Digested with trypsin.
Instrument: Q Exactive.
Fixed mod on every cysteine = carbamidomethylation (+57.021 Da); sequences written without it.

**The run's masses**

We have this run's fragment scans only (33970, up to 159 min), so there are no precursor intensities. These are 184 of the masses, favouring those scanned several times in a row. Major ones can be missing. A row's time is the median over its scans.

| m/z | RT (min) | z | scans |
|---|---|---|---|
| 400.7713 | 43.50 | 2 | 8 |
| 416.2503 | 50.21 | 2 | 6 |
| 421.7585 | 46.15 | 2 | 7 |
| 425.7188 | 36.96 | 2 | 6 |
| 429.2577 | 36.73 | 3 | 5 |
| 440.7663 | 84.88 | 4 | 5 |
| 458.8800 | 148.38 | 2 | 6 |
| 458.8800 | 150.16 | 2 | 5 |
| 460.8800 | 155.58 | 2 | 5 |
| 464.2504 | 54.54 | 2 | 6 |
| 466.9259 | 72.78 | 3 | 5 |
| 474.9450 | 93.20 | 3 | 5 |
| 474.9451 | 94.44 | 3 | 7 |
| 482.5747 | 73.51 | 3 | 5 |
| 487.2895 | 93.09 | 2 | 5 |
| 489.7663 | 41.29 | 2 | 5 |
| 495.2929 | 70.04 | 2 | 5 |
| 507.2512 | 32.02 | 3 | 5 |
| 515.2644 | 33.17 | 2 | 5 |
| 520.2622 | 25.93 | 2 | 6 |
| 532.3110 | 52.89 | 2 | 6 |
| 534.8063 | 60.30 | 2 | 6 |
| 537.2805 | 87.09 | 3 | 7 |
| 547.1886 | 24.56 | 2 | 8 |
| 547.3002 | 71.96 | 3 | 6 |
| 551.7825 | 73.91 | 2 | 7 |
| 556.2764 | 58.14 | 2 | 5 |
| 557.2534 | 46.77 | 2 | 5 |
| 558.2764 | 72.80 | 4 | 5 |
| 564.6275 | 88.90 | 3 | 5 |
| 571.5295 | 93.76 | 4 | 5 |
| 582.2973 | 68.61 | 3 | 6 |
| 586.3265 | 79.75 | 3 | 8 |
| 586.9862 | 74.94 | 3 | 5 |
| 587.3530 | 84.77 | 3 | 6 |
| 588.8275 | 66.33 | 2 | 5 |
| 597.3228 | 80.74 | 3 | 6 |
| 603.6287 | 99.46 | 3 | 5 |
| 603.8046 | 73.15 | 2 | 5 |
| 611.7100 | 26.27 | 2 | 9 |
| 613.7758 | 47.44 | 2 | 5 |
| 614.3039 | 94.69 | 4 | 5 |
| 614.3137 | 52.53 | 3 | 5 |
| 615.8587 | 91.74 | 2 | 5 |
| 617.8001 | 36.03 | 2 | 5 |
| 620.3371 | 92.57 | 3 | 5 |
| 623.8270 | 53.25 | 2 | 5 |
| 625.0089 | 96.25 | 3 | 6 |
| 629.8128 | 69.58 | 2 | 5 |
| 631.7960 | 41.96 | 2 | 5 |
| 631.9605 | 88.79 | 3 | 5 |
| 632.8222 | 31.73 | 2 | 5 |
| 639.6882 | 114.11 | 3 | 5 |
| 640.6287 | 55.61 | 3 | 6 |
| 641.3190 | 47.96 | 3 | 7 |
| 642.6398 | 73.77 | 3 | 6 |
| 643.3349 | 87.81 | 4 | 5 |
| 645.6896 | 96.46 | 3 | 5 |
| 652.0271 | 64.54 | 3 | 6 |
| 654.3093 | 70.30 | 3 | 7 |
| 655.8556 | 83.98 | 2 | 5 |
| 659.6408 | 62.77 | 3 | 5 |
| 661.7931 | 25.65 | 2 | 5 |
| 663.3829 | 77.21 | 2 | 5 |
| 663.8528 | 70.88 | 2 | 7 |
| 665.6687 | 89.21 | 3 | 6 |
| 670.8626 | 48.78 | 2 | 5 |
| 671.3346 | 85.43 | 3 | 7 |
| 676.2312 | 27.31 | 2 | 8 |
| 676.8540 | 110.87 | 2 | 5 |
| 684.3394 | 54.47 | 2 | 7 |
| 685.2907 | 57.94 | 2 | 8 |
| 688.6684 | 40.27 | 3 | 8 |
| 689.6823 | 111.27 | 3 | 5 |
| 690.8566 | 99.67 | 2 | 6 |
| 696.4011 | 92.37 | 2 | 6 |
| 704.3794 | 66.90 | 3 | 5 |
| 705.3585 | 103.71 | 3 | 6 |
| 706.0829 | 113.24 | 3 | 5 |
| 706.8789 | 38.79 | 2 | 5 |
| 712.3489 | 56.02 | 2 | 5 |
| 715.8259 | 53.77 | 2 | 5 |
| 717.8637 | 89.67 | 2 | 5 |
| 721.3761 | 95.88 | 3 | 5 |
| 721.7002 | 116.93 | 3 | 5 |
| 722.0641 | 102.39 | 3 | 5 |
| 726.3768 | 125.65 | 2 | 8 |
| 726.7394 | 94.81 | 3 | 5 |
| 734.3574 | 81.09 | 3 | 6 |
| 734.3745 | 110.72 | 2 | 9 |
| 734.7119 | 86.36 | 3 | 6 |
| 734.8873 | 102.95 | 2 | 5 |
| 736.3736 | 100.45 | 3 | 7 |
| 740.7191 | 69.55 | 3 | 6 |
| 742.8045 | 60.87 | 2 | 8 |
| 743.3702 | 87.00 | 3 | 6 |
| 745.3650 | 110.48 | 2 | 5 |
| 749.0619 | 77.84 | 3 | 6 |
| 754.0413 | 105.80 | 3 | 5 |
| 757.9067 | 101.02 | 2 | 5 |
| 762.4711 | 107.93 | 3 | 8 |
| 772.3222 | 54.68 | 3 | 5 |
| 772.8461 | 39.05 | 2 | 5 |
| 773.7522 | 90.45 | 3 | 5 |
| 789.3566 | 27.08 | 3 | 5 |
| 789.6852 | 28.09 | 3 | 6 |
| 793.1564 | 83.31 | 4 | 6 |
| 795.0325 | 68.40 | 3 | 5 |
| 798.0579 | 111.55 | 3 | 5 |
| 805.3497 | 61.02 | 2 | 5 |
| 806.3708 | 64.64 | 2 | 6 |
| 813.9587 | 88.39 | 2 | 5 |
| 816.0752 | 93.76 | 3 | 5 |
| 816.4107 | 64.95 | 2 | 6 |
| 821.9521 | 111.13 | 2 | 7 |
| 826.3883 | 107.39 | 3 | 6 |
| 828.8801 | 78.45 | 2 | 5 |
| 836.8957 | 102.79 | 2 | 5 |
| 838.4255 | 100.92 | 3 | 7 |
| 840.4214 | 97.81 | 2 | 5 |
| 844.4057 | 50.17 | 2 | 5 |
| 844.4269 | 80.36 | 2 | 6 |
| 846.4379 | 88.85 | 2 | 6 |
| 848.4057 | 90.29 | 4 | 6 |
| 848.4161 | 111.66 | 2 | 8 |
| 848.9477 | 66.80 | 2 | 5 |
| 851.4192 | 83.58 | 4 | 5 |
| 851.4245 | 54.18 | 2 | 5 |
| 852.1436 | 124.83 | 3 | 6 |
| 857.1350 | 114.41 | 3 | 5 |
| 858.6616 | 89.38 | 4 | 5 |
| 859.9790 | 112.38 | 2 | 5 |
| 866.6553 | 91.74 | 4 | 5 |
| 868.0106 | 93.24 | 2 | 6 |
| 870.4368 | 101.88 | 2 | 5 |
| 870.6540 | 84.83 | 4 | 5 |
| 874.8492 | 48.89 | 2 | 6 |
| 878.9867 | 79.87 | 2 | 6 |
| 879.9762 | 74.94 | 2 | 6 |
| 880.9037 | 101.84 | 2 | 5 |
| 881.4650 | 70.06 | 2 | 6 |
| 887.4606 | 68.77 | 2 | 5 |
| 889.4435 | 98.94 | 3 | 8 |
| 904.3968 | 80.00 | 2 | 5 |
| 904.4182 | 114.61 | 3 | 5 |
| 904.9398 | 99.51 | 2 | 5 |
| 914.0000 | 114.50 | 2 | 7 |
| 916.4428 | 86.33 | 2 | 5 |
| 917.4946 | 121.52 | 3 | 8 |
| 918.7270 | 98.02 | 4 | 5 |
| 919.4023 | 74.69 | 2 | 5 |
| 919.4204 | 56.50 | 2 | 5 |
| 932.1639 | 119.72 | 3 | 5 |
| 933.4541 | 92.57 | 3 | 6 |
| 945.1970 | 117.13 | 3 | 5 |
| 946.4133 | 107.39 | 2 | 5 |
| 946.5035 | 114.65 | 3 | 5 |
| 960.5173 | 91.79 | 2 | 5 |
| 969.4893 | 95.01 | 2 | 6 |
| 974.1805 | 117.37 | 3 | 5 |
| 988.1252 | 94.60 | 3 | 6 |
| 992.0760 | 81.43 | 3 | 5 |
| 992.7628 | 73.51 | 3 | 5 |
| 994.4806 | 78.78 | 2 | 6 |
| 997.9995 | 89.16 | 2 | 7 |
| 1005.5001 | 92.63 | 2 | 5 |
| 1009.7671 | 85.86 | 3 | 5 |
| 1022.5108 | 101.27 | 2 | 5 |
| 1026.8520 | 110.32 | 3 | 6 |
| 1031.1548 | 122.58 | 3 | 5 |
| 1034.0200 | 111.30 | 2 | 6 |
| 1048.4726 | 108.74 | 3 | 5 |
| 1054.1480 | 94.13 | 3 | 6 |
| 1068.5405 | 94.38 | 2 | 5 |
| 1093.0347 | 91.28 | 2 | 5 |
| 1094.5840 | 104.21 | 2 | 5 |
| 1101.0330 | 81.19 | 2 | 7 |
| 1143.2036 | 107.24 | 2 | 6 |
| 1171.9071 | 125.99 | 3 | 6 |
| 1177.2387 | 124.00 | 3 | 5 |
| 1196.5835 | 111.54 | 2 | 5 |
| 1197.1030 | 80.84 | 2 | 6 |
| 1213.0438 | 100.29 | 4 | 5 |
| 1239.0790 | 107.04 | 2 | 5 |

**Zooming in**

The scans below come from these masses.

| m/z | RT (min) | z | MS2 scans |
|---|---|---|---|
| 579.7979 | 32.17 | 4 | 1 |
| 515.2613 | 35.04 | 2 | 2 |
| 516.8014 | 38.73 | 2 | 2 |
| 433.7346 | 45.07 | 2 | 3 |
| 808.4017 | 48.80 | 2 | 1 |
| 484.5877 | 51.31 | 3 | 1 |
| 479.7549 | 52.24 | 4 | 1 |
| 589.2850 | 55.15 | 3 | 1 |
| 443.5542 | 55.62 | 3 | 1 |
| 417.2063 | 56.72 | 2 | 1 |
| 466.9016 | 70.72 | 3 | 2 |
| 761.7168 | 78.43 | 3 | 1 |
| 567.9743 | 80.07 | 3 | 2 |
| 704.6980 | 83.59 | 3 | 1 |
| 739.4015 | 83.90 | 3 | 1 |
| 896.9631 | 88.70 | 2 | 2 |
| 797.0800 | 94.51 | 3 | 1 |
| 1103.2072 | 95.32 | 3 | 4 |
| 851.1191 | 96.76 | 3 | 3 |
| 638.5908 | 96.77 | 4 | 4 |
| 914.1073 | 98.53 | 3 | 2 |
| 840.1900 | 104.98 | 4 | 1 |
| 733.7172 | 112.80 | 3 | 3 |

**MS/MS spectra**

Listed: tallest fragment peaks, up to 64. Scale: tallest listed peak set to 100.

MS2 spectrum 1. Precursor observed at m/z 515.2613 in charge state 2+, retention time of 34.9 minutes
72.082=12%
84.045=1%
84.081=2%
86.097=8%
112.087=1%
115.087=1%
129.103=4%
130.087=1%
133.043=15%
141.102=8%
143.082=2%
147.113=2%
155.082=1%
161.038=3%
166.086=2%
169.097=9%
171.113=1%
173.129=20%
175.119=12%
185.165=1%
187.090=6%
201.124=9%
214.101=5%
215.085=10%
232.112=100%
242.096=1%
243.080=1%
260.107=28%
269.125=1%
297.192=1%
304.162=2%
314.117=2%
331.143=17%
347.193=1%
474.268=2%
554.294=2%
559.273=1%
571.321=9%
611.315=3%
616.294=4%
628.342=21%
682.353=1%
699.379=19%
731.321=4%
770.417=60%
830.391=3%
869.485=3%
Putative peptide: CVAAGPGLER
ID confidence: 99%
Ion assignments: {"72.08": "imm. V", "84.05": "imm. E-H2O", "86.10": "imm. L/I", "112.09": "imm. R-NH3", "115.09": "internal AA-CO", "133.04": "a1", "143.08": "internal AA", "155.08": "internal GP", "171.11": "internal VA", "175.12": "y1", "232.11": "a2", "242.10": "b2-H2O", "260.11": "b2", "304.16": "y2", "331.14": "b3", "474.27": "y4", "554.29": "y5-NH3", "571.32": "y5", "611.32": "y6-NH3", "628.34": "y6", "682.35": "y7-NH3", "699.38": "y7", "770.42": "y8", "869.49": "y9"}

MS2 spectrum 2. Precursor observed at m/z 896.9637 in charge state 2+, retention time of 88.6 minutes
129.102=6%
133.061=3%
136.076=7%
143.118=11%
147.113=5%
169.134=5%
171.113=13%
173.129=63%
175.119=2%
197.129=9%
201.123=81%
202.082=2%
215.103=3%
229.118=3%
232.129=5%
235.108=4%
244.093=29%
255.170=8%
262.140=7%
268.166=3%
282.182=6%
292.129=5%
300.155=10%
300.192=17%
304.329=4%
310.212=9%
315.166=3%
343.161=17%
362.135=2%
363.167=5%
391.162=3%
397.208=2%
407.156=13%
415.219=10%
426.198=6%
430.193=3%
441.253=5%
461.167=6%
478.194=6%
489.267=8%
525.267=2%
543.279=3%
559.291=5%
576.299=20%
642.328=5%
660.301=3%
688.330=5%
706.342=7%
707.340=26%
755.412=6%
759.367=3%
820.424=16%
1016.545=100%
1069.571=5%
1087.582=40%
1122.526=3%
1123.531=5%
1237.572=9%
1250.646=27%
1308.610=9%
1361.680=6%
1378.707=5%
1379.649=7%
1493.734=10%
Putative peptide: SLVDQYAPVIMSNIDK
ID confidence: 99%
Ion assignments: {"129.10": "y1-H2O", "136.08": "imm. Y", "147.11": "y1", "169.13": "internal PV-CO", "173.13": "a2", "197.13": "internal PV", "201.12": "b2", "202.08": "internal SN", "215.10": "internal VD", "229.12": "internal ID", "235.11": "internal YA", "244.09": "internal DQ", "262.14": "y2", "268.17": "internal APV", "282.18": "b3-H2O", "292.13": "internal QY", "300.19": "b3", "310.21": "internal PVI", "315.17": "internal SNI", "343.16": "internal VDQ", "363.17": "internal QYA", "397.21": "b4-H2O", "407.16": "internal DQY", "415.22": "b4", "430.19": "internal SNID", "441.25": "internal PVIM", "478.19": "internal DQYA", "489.27": "y4", "525.27": "b5-H2O", "543.28": "b5", "576.30": "y5", "642.33": "internal PVIMSN", "688.33": "b6-H2O", "706.34": "b6", "707.34": "y6", "759.37": "b7-H2O", "820.42": "y7", "1016.55": "y9", "1087.58": "y10", "1250.65": "y11", "1361.68": "y12-NH3", "1378.71": "y12", "1493.73": "y13"}

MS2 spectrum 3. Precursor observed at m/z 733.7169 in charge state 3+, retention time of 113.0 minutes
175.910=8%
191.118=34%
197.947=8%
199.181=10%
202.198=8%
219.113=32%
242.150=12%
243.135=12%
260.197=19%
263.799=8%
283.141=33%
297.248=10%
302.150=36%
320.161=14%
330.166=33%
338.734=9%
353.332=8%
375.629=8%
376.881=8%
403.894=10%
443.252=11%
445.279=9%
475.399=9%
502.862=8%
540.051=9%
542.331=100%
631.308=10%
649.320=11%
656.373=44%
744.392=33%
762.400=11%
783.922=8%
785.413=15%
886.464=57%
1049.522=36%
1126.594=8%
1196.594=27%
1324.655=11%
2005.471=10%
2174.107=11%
Putative peptide: FATLSELIQFYTENPGQLK
ID confidence: 99%
Ion assignments: {"191.12": "a2", "219.11": "b2", "242.15": "internal IQ", "243.14": "internal EL", "260.20": "y2", "283.14": "internal PGQ", "302.15": "b3-H2O", "320.16": "b3", "330.17": "internal LSE", "443.25": "internal LSEL", "445.28": "y4", "542.33": "y5", "631.31": "b6-H2O", "649.32": "b6", "656.37": "y6", "744.39": "b7-H2O", "762.40": "b7", "785.41": "y7", "886.46": "y8", "1049.52": "y9", "1196.59": "y10", "1324.66": "y11"}

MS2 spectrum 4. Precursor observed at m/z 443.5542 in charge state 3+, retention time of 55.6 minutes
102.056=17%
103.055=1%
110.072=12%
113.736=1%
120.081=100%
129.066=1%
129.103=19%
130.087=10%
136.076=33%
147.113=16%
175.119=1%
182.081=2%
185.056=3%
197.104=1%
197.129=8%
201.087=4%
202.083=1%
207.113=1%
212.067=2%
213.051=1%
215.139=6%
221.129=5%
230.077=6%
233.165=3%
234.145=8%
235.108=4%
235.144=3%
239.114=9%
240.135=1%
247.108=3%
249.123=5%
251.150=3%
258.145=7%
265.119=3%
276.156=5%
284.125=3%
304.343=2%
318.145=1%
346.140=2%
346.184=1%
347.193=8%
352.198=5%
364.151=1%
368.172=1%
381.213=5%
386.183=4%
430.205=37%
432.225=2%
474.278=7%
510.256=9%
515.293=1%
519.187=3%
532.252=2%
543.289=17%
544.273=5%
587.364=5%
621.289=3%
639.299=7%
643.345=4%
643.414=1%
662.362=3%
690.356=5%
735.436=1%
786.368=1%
Putative peptide: GRTDLFEYAEK
ID confidence: 99%
Ion assignments: {"102.06": "imm. E", "120.08": "imm. F", "129.10": "y1-H2O", "130.09": "y1-NH3", "136.08": "imm. Y", "147.11": "y1", "197.10": "b2-NH3", "201.09": "internal AE", "207.11": "internal YA-CO", "235.11": "internal YA", "258.15": "y2-H2O", "276.16": "y2", "346.14": "internal EYA-H2O", "347.19": "y3", "364.15": "internal EYA", "430.21": "b4", "510.26": "y4", "515.29": "a5", "543.29": "b5", "621.29": "y5-H2O", "639.30": "y5", "662.36": "a6", "690.36": "b6", "786.37": "y6"}

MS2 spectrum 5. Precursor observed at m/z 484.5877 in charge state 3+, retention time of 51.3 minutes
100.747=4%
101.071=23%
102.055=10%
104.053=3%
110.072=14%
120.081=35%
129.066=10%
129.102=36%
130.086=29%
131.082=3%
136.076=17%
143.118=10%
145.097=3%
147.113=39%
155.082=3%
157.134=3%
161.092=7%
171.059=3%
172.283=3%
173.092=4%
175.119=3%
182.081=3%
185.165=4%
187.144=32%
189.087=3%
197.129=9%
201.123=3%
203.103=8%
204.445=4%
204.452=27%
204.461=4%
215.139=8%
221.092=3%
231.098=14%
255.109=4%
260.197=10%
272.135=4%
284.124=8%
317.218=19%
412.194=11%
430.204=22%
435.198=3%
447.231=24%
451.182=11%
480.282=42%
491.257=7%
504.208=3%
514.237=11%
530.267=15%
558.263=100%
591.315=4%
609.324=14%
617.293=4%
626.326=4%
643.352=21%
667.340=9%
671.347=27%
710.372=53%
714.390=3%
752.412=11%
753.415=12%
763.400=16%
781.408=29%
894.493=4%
Putative peptide: DRGTQLATEYGIK
ID confidence: 99%
Ion assignments: {"101.07": "imm. Q", "102.06": "imm. E", "129.10": "y1-H2O", "130.09": "y1-NH3", "136.08": "imm. Y", "145.10": "internal AT-CO", "147.11": "y1", "155.08": "internal AT-H2O", "173.09": "internal AT", "203.10": "internal TE-CO", "221.09": "internal YG", "231.10": "internal TE", "255.11": "b2-NH3", "260.20": "y2", "272.14": "b2", "317.22": "y3", "412.19": "b4-H2O", "430.20": "b4", "451.18": "internal TEYG", "480.28": "y4", "530.27": "a5", "558.26": "b5", "591.32": "y5-H2O", "609.32": "y5", "643.35": "a6", "671.35": "b6", "710.37": "y6", "763.40": "y7-H2O", "781.41": "y7", "894.49": "y8"}

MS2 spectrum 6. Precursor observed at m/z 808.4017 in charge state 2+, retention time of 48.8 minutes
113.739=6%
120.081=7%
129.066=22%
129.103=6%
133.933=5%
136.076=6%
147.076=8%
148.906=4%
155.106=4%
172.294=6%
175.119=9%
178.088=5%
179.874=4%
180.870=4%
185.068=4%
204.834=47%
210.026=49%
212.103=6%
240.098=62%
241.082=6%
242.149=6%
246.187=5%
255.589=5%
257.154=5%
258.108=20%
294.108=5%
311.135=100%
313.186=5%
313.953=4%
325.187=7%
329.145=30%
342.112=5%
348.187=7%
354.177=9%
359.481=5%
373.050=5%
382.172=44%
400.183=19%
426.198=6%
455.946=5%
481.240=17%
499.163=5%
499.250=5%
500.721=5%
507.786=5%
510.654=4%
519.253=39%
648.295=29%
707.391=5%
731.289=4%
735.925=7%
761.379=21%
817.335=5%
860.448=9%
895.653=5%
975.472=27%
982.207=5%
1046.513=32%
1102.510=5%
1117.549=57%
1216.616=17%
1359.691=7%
Putative peptide: EQAAVAADVIEGNGGSK
ID confidence: 99%
Ion assignments: {"129.10": "y1-H2O", "240.10": "b2-H2O", "241.08": "b2-NH3", "242.15": "internal AAV", "258.11": "b2", "311.14": "b3-H2O", "313.19": "internal AAVA", "329.15": "b3", "348.19": "y4", "382.17": "b4-H2O", "400.18": "b4", "481.24": "b5-H2O", "499.25": "b5", "519.25": "y6", "648.30": "y7", "761.38": "y8", "860.45": "y9", "975.47": "y10", "1046.51": "y11", "1117.55": "y12", "1216.62": "y13"}

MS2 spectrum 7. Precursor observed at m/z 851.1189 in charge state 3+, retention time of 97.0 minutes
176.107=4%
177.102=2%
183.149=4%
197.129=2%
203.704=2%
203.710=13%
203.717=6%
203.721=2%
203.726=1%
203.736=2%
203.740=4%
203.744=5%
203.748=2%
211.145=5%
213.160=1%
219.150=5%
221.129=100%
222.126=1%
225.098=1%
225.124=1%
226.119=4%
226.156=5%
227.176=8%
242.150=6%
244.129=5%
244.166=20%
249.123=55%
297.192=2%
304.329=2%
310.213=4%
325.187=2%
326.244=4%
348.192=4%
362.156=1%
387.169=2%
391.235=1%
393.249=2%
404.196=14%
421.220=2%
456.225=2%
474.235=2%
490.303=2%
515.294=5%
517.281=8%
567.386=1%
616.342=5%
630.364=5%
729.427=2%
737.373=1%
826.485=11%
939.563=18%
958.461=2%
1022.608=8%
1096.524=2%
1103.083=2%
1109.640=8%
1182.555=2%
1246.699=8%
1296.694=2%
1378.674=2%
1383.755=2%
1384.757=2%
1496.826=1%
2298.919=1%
Putative peptide: TFVGSVSDYVLHHSPVPVIICPK
ID confidence: 99%
Ion assignments: {"197.13": "internal PV", "213.16": "internal VL", "221.13": "a2", "225.10": "internal HS", "226.12": "internal VGS-H2O", "226.16": "y2-H2O", "227.18": "internal II", "244.13": "internal VGS", "244.17": "y2", "249.12": "b2", "310.21": "internal PVI", "326.24": "internal VII", "348.19": "b3", "362.16": "internal HHS", "387.17": "y3-NH3", "393.25": "internal PVPV", "404.20": "y3", "421.22": "internal HSPV", "474.24": "b5-H2O", "517.28": "y4", "630.36": "y5", "729.43": "y6", "826.49": "y7", "1022.61": "y9", "1109.64": "y10", "1246.70": "y11", "1383.76": "y12", "1384.76": "y12 13C"}

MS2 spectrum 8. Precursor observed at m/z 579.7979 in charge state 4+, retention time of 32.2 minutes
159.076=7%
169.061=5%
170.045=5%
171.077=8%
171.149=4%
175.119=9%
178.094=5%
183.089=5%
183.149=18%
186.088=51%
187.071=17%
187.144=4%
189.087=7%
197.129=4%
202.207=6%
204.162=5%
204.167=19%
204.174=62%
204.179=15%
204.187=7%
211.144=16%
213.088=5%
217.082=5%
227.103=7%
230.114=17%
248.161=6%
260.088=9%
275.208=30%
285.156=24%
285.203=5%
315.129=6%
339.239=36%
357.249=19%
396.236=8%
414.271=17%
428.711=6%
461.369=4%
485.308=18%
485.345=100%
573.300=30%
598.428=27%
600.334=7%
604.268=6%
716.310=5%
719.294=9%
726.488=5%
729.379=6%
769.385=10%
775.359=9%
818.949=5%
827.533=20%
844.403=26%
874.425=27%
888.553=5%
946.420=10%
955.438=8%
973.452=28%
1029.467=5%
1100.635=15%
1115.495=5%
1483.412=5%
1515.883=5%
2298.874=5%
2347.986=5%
Putative peptide: RKPEEESGDSTSGETQIPLKK
ID confidence: 99%
Ion assignments: {"260.09": "internal SGD", "275.21": "y2", "285.20": "b2", "339.24": "internal PLK", "414.27": "y7^2", "428.71": "b7^2", "485.35": "y4", "598.43": "y5", "726.49": "y6", "769.39": "b6", "827.53": "y7", "1100.64": "y10", "1115.50": "b10"}

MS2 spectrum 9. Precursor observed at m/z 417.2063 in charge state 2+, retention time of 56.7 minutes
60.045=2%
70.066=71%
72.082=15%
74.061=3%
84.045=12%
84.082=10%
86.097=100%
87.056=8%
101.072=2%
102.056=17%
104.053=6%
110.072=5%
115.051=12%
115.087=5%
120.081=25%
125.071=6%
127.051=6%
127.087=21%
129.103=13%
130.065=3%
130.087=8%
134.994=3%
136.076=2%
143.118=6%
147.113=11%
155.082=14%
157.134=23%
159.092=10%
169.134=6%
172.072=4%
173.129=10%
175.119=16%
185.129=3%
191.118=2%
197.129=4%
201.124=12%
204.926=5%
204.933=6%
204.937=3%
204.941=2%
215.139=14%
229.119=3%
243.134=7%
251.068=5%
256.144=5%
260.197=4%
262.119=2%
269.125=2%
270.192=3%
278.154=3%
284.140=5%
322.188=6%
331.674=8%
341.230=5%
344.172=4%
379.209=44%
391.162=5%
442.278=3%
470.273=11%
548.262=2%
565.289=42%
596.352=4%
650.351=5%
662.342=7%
Putative peptide: GGGPWGFR
ID confidence: 99%
Ion assignments: {"70.07": "imm. P", "87.06": "a2", "115.05": "b2", "120.08": "imm. F", "159.09": "imm. W", "172.07": "b3", "175.12": "y1", "269.13": "b4", "322.19": "y2", "331.67": "y5^2", "379.21": "y3", "548.26": "y4-NH3", "565.29": "y4", "662.34": "y5"}

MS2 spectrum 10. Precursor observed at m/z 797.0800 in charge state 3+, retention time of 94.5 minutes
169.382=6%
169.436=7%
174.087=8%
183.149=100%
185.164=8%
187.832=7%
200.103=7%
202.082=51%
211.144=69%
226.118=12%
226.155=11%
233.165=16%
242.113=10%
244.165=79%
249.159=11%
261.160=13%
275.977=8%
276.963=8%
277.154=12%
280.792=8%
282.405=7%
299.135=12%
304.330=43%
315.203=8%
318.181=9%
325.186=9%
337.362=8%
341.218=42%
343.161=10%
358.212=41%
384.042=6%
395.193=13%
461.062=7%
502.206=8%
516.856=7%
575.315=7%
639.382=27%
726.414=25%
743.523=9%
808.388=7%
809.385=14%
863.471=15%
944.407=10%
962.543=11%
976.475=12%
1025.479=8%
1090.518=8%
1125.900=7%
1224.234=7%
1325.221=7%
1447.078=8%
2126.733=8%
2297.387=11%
Putative peptide: SNPLFLYMAFQNVHSPVQAPK via the M+1 peak
ID confidence: 90%
Ion assignments: {"174.09": "a2", "202.08": "b2", "226.16": "y2-H2O", "244.17": "y2", "299.14": "b3", "315.20": "y3", "325.19": "internal NPL", "358.21": "internal PLF", "395.19": "b4-NH3", "639.38": "y6", "726.41": "y7", "863.47": "y8", "962.54": "y9"}

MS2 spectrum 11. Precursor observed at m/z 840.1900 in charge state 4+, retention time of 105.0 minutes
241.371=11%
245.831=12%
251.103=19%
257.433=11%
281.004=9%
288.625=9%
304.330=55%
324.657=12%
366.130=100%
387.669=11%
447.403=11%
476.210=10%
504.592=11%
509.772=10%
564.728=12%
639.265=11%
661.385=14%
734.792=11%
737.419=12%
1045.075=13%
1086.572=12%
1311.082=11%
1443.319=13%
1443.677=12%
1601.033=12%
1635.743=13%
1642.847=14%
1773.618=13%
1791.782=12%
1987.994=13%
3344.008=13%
Putative peptide: unknown

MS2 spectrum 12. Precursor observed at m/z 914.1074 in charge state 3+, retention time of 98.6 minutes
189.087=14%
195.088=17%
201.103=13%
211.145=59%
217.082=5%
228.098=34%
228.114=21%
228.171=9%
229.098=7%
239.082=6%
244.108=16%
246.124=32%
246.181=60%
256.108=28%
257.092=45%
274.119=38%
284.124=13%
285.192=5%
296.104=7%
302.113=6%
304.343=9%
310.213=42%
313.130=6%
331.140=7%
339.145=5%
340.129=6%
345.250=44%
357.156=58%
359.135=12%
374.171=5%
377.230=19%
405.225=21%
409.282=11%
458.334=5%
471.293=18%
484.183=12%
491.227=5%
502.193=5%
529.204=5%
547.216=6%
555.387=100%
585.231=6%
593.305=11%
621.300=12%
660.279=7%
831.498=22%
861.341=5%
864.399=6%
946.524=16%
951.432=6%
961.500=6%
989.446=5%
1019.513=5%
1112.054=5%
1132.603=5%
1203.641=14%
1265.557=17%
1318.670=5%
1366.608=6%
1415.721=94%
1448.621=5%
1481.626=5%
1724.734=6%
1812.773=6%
Putative peptide: WSTSGWDTPLGHPDAWDFEPIVVK
ID confidence: 90%
Ion assignments: {"189.09": "internal ST", "195.09": "internal GH", "211.15": "internal PL", "217.08": "internal DT", "228.17": "y2-H2O", "244.11": "internal GW", "246.12": "a2", "246.18": "y2", "256.11": "b2-H2O", "274.12": "b2", "284.12": "internal PDA", "302.11": "internal WD", "310.21": "internal PIV", "313.13": "internal SGW-H2O", "331.14": "internal SGW", "345.25": "y3", "357.16": "b3-H2O", "359.14": "internal GWD", "374.17": "internal FEP", "405.23": "internal PLGH", "409.28": "internal PIVV", "458.33": "y4", "555.39": "y5", "585.23": "internal PDAWD", "831.50": "y7", "946.52": "y8", "1132.60": "y9", "1203.64": "y10", "1318.67": "y11", "1415.72": "y12"}

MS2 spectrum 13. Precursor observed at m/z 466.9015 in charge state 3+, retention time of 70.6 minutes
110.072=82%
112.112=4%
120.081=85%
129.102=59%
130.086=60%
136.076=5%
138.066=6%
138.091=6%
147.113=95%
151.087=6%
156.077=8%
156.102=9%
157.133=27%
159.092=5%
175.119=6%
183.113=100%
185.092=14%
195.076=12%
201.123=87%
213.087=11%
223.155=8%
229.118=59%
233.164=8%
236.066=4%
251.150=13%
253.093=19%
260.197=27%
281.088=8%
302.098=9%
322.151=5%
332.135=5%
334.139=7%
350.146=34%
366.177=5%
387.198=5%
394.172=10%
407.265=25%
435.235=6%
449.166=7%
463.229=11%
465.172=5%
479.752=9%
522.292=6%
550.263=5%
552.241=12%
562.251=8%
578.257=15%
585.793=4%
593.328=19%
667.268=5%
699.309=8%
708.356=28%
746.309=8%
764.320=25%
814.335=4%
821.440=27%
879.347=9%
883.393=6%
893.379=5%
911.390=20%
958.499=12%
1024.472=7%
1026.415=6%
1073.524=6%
Putative peptide: KNGDYM[Oxidation]VSLDLK
ID confidence: 60%
Runners-up: something unlisted (prob. 40%)
Ion assignments: {"129.10": "y1-H2O", "130.09": "y1-NH3", "136.08": "imm. Y", "147.11": "y1", "260.20": "y2", "334.14": "internal M[Oxidation]VS", "550.26": "y9^2", "578.26": "b5", "821.44": "y7", "883.39": "a8", "893.38": "b8-H2O", "911.39": "b8", "1024.47": "b9"}

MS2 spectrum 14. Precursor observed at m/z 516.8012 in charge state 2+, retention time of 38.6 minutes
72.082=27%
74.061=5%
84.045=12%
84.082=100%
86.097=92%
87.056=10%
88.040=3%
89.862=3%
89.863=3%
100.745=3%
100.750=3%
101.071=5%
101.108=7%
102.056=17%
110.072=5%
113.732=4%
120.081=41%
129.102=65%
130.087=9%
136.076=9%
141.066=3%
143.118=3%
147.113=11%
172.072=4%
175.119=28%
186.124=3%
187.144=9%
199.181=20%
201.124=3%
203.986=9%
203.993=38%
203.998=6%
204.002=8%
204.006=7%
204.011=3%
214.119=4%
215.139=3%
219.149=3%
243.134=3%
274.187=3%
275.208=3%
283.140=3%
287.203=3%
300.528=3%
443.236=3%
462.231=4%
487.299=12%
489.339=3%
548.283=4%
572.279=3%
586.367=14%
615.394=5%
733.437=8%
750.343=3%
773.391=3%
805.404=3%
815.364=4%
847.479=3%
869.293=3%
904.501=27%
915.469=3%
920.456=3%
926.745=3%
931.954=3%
Putative peptide: unidentified

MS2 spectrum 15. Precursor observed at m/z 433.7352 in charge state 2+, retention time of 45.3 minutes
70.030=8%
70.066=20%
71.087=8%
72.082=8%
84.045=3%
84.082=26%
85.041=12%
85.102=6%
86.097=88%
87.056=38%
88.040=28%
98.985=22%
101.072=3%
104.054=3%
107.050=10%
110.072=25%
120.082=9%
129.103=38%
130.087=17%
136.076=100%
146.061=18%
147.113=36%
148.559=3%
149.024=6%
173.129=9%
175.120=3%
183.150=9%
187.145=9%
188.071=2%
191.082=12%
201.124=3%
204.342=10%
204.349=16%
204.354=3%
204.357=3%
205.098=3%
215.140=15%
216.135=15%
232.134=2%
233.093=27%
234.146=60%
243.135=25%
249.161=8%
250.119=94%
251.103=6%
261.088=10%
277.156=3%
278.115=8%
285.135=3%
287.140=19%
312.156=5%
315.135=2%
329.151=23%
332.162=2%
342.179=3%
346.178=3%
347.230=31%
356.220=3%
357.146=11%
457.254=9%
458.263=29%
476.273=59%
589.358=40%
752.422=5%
Putative peptide: NYIELSK
ID confidence: 99%
Ion assignments: {"84.05": "imm. E-H2O", "84.08": "imm. K-NH3", "86.10": "imm. L/I", "87.06": "a1", "129.10": "y1-H2O", "130.09": "y1-NH3", "136.08": "imm. Y", "147.11": "y1", "173.13": "internal LS-CO", "201.12": "internal LS", "215.14": "internal IE-CO", "216.14": "y2-H2O", "234.15": "y2", "243.14": "internal IE", "249.16": "internal YI-CO", "250.12": "a2", "261.09": "b2-NH3", "277.16": "internal YI", "278.12": "b2", "347.23": "y3", "356.22": "internal IEL", "458.26": "y4-H2O", "476.27": "y4", "589.36": "y5", "752.42": "y6"}

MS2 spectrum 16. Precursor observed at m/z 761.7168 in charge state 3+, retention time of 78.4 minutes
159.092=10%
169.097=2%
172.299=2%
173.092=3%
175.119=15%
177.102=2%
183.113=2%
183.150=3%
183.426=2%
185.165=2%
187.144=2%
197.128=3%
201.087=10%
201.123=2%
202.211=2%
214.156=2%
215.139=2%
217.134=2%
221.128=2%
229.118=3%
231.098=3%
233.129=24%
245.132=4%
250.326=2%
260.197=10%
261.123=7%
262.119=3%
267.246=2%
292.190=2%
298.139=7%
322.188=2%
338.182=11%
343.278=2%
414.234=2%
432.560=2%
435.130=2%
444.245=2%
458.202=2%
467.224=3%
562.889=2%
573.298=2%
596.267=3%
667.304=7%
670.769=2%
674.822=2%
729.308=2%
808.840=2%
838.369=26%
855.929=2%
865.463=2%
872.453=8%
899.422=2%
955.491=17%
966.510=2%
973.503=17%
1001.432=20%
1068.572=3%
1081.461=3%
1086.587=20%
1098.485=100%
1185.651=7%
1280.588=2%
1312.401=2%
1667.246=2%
Putative peptide: KVGEIMDVTLVPYGNAEEYR
ID confidence: 99%
Ion assignments: {"173.09": "internal AE-CO", "175.12": "y1", "183.11": "internal VT-H2O", "187.14": "internal TL-CO", "197.13": "internal VP", "201.09": "internal AE", "201.12": "internal VT", "215.14": "internal TL", "233.13": "internal PY-CO", "245.13": "internal IM", "261.12": "internal PY", "338.18": "y2", "414.23": "b4", "467.22": "y3", "596.27": "y4", "667.30": "y5", "838.37": "y7", "872.45": "b8", "955.49": "b9-H2O", "973.50": "b9", "1001.43": "y8", "1068.57": "b10-H2O", "1081.46": "y9-NH3", "1086.59": "b10", "1098.49": "y9", "1185.65": "b11"}

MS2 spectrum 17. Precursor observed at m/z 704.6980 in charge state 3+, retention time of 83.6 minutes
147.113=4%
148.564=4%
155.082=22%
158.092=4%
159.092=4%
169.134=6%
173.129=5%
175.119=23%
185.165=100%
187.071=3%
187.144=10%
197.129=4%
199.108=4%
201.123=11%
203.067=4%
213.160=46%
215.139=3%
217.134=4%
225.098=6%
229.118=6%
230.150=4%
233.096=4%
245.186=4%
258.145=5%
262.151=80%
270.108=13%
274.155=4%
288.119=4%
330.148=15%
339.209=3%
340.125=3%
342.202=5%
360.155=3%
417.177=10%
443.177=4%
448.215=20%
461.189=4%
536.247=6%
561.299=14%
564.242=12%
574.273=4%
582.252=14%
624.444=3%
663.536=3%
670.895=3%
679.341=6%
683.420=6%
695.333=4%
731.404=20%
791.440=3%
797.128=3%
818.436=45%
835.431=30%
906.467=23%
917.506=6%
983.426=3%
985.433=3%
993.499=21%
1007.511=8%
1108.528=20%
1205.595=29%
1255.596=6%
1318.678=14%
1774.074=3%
Putative peptide: IVEIDSHIGCAVSGLIADSR
ID confidence: 99%
Ion assignments: {"158.09": "y1-NH3", "175.12": "y1", "185.17": "a2", "187.07": "internal AD", "201.12": "internal VE-CO", "203.07": "internal DS", "213.16": "b2", "225.10": "internal SH", "229.12": "internal VE", "258.15": "internal AVS", "262.15": "y2", "340.13": "internal DSH", "342.20": "b3", "360.16": "y3-NH3", "448.22": "y4", "561.30": "y5", "731.40": "y7", "818.44": "y8", "917.51": "y9", "1205.60": "y12", "1318.68": "y13"}
Further peaks fit a co-eluting peptide: GPFDSAGVDEFLR [z=2] - b2 155.08, b4 417.18, y5 679.34, y7 835.43, y8 906.47, y9 993.50, y10 1108.53, y11 1255.60

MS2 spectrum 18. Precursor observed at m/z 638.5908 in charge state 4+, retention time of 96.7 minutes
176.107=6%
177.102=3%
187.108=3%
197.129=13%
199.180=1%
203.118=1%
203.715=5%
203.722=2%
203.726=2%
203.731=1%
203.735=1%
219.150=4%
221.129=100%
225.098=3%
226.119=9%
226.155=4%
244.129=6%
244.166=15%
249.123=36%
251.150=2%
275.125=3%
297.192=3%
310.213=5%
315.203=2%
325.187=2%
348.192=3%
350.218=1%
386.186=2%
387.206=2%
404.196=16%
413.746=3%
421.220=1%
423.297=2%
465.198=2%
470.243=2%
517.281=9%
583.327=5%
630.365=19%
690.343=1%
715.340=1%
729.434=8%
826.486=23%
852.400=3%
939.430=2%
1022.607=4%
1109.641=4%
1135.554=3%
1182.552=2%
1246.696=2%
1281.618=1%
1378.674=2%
The same neutral mass as scan 7, at another charge and at about the same time. The peaks in common include scan 7's y3, y4, y5, y6, y7, y9, y10 and y11.
Putative peptide: TFVGSVSDYVLHHSPVPVIICPK
ID confidence: 99%
Ion assignments: {"187.11": "internal SV", "197.13": "internal PV", "221.13": "a2", "225.10": "internal HS", "226.12": "internal VGS-H2O", "226.16": "y2-H2O", "244.13": "internal VGS", "244.17": "y2", "249.12": "b2", "251.15": "internal LH", "275.13": "internal HH", "310.21": "internal PVI", "348.19": "b3", "350.22": "internal VLH", "386.19": "y3-H2O", "387.21": "b4-H2O", "404.20": "y3", "413.75": "y7^2", "421.22": "internal HSPV", "423.30": "internal PVII", "465.20": "internal VSDY", "517.28": "y4", "583.33": "internal PVIIC", "630.37": "y5", "729.43": "y6", "826.49": "y7", "1022.61": "y9", "1109.64": "y10", "1246.70": "y11"}

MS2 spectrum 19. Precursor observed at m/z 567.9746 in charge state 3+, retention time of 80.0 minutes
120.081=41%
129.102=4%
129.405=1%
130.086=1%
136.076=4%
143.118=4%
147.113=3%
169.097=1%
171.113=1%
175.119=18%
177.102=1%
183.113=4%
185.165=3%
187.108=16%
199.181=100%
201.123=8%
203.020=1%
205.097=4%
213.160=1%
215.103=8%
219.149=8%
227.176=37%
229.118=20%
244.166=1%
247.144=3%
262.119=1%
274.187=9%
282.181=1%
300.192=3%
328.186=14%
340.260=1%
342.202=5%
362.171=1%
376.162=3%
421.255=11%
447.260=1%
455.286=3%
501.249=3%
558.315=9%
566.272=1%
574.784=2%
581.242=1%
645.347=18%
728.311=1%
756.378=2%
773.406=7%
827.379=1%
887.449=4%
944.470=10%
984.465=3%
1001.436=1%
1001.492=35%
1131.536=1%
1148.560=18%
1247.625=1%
Putative peptide: LILDVFGGNQSHFVR
ID confidence: 99%
Ion assignments: {"120.08": "imm. F", "175.12": "y1", "177.10": "internal FG-CO", "187.11": "internal DV-CO", "199.18": "a2", "201.12": "internal LD-CO", "205.10": "internal FG", "215.10": "internal DV", "219.15": "internal VF-CO", "227.18": "b2", "229.12": "internal LD", "247.14": "internal VF", "262.12": "internal FGG", "274.19": "y2", "328.19": "internal LDV", "340.26": "b3", "342.20": "internal ILD", "362.17": "internal DVF", "376.16": "internal FGGN", "421.26": "y3", "455.29": "b4", "501.25": "y9^2", "558.32": "y4", "566.27": "y10-NH3^2", "574.78": "y10^2", "645.35": "y5", "756.38": "y6-NH3", "773.41": "y6", "887.45": "y7", "944.47": "y8", "984.47": "y9-NH3", "1001.49": "y9", "1131.54": "y10-NH3", "1148.56": "y10", "1247.63": "y11"}

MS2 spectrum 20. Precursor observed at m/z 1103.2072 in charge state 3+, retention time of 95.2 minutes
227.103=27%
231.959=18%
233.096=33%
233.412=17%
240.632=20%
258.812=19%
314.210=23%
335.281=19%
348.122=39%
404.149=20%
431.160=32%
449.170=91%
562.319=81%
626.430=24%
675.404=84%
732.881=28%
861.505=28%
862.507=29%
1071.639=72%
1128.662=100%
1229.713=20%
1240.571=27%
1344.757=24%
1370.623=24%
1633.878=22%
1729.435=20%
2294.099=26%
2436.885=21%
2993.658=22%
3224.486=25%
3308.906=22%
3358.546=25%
Putative peptide: SEMTPEELTQREQEEFNTGPLSVLTQSVK
ID confidence: 90%
Ion assignments: {"227.10": "internal PE", "233.10": "internal MT", "348.12": "b3", "431.16": "b4-H2O", "449.17": "b4", "562.32": "y5", "675.40": "y6", "861.51": "y8", "862.51": "y8 13C", "1071.64": "y10", "1128.66": "y11", "1229.71": "y12"}

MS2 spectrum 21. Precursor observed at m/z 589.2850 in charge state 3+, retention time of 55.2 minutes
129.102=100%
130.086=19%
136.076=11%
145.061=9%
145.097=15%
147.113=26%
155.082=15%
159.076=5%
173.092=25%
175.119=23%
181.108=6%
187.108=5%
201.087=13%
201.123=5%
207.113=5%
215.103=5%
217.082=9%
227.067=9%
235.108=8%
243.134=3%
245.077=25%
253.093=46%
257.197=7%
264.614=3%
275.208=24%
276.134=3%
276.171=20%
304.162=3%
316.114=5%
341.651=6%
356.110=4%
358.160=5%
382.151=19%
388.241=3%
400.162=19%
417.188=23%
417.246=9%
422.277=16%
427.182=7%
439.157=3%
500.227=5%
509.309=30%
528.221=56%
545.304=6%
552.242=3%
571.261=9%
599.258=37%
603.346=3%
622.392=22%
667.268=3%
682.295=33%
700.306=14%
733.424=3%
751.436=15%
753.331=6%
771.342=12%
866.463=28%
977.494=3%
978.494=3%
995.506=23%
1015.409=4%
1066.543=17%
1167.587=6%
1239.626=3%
Putative peptide: HDFQATAEDELSFKK
ID confidence: 99%
Ion assignments: {"129.10": "y1-H2O", "130.09": "y1-NH3", "145.10": "internal AT-CO", "147.11": "y1", "155.08": "internal AT-H2O", "173.09": "internal AT", "201.09": "internal AE", "201.12": "internal LS", "207.11": "internal SF-CO", "217.08": "internal ED-CO", "227.07": "internal ED-H2O", "235.11": "internal SF", "243.13": "internal EL", "245.08": "internal ED", "253.09": "b2", "257.20": "y2-H2O", "264.61": "b4^2", "275.21": "y2", "276.13": "internal FQ", "276.17": "internal FK", "316.11": "internal AED", "341.65": "b6-H2O^2", "358.16": "internal DEL", "382.15": "b3-H2O", "400.16": "b3", "422.28": "y3", "500.23": "a4", "509.31": "y4", "528.22": "b4", "571.26": "a5", "599.26": "b5", "622.39": "y5", "682.30": "b6-H2O", "700.31": "b6", "733.42": "y6-H2O", "751.44": "y6", "753.33": "b7-H2O", "771.34": "b7", "866.46": "y7", "977.49": "y8-H2O", "978.49": "y8-H2O 13C", "995.51": "y8", "1015.41": "b9", "1066.54": "y9", "1167.59": "y10"}

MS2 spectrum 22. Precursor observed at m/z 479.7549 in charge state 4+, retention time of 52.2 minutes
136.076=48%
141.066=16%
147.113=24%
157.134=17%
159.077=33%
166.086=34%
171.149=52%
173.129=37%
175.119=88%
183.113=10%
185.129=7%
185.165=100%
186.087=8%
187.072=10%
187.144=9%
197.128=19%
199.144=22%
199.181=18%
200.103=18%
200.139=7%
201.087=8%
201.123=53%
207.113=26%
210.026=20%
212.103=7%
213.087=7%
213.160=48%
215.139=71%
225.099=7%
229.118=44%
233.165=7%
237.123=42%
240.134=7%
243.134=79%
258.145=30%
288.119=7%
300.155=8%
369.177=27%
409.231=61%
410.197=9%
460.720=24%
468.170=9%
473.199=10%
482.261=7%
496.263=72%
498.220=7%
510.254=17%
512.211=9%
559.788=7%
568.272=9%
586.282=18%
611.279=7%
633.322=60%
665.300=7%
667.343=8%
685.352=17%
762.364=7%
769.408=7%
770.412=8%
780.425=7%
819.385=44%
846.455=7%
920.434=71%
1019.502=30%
Putative peptide: IDAQTGVLVVTGEHSPHR
ID confidence: 99%
Ion assignments: {"141.07": "internal TG-H2O", "159.08": "internal TG", "171.15": "internal VV-CO", "175.12": "y1", "185.17": "internal VL-CO", "187.07": "internal DA", "199.14": "internal VV", "200.10": "internal AQ", "201.12": "a2", "213.16": "internal VL", "225.10": "internal HS", "229.12": "b2", "240.13": "internal TGV-H2O", "258.15": "internal TGV", "288.12": "internal TGE", "300.16": "b3", "409.23": "y3", "410.20": "y7^2", "460.72": "y8^2", "496.26": "y4", "510.25": "y9^2", "559.79": "y10^2", "568.27": "b6-H2O", "586.28": "b6", "633.32": "y5", "667.34": "b7-H2O", "685.35": "b7", "762.36": "y6", "780.43": "b8-H2O", "819.39": "y7", "920.43": "y8", "1019.50": "y9"}

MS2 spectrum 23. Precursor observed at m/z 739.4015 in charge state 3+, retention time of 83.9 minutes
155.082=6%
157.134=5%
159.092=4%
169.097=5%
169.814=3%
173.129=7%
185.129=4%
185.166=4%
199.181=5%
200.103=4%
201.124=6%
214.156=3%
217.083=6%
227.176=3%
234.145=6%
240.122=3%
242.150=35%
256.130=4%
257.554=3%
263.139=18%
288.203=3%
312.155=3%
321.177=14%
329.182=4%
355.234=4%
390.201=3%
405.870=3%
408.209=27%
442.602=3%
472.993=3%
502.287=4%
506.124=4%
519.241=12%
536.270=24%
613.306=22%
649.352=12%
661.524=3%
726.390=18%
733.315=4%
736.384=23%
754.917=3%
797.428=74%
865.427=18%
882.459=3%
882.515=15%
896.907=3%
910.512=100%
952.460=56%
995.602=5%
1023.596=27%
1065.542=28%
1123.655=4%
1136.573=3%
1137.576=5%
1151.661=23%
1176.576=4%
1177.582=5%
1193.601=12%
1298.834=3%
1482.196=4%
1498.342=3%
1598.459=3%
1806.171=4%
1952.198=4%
Putative peptide: NLRNDIALLQLSESIQSSSK
ID confidence: 99%
Ion assignments: {"157.13": "internal IA-CO", "173.13": "internal LS-CO", "185.13": "internal IA", "199.18": "internal LL-CO", "201.12": "internal LS", "214.16": "internal LQ-CO", "217.08": "internal SE", "227.18": "internal LL", "234.15": "y2", "242.15": "internal LQ", "321.18": "y3", "329.18": "internal QLS", "355.23": "internal LLQ", "390.20": "y4-H2O", "408.21": "y4", "519.24": "y5-NH3", "536.27": "y5", "613.31": "b5", "649.35": "y6", "726.39": "b6", "736.38": "y7", "797.43": "b7", "865.43": "y8", "882.52": "a8", "910.51": "b8", "952.46": "y9", "995.60": "a9", "1023.60": "b9", "1065.54": "y10", "1123.66": "a10", "1151.66": "b10", "1176.58": "y11-NH3", "1177.58": "y11-NH3 13C", "1193.60": "y11"}

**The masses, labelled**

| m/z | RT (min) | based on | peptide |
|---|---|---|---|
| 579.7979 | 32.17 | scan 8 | RKPEEESGDSTSGETQIPLKK |
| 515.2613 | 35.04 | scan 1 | CVAAGPGLER |
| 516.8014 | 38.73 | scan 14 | not assigned |
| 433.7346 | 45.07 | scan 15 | NYIELSK |
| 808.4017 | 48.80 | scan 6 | EQAAVAADVIEGNGGSK |
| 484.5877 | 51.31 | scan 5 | DRGTQLATEYGIK |
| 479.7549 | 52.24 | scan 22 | IDAQTGVLVVTGEHSPHR |
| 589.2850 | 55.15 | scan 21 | HDFQATAEDELSFKK |
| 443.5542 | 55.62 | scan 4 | GRTDLFEYAEK |
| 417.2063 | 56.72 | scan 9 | GGGPWGFR |
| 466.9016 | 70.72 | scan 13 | KNGDYM[Oxidation]VSLDLK (uncertain) |
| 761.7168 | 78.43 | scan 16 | KVGEIMDVTLVPYGNAEEYR |
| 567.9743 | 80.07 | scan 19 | LILDVFGGNQSHFVR |
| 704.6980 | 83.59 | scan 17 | IVEIDSHIGCAVSGLIADSR |
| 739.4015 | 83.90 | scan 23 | NLRNDIALLQLSESIQSSSK |
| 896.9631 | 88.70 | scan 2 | SLVDQYAPVIMSNIDK |
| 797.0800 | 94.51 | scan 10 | SNPLFLYMAFQNVHSPVQAPK via the M+1 peak |
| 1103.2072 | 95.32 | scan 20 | SEMTPEELTQREQEEFNTGPLSVLTQSVK |
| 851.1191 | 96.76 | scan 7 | TFVGSVSDYVLHHSPVPVIICPK |
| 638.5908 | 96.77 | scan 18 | TFVGSVSDYVLHHSPVPVIICPK |
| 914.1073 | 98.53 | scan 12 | WSTSGWDTPLGHPDAWDFEPIVVK |
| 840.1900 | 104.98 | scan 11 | not assigned |
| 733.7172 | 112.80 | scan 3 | FATLSELIQFYTENPGQLK |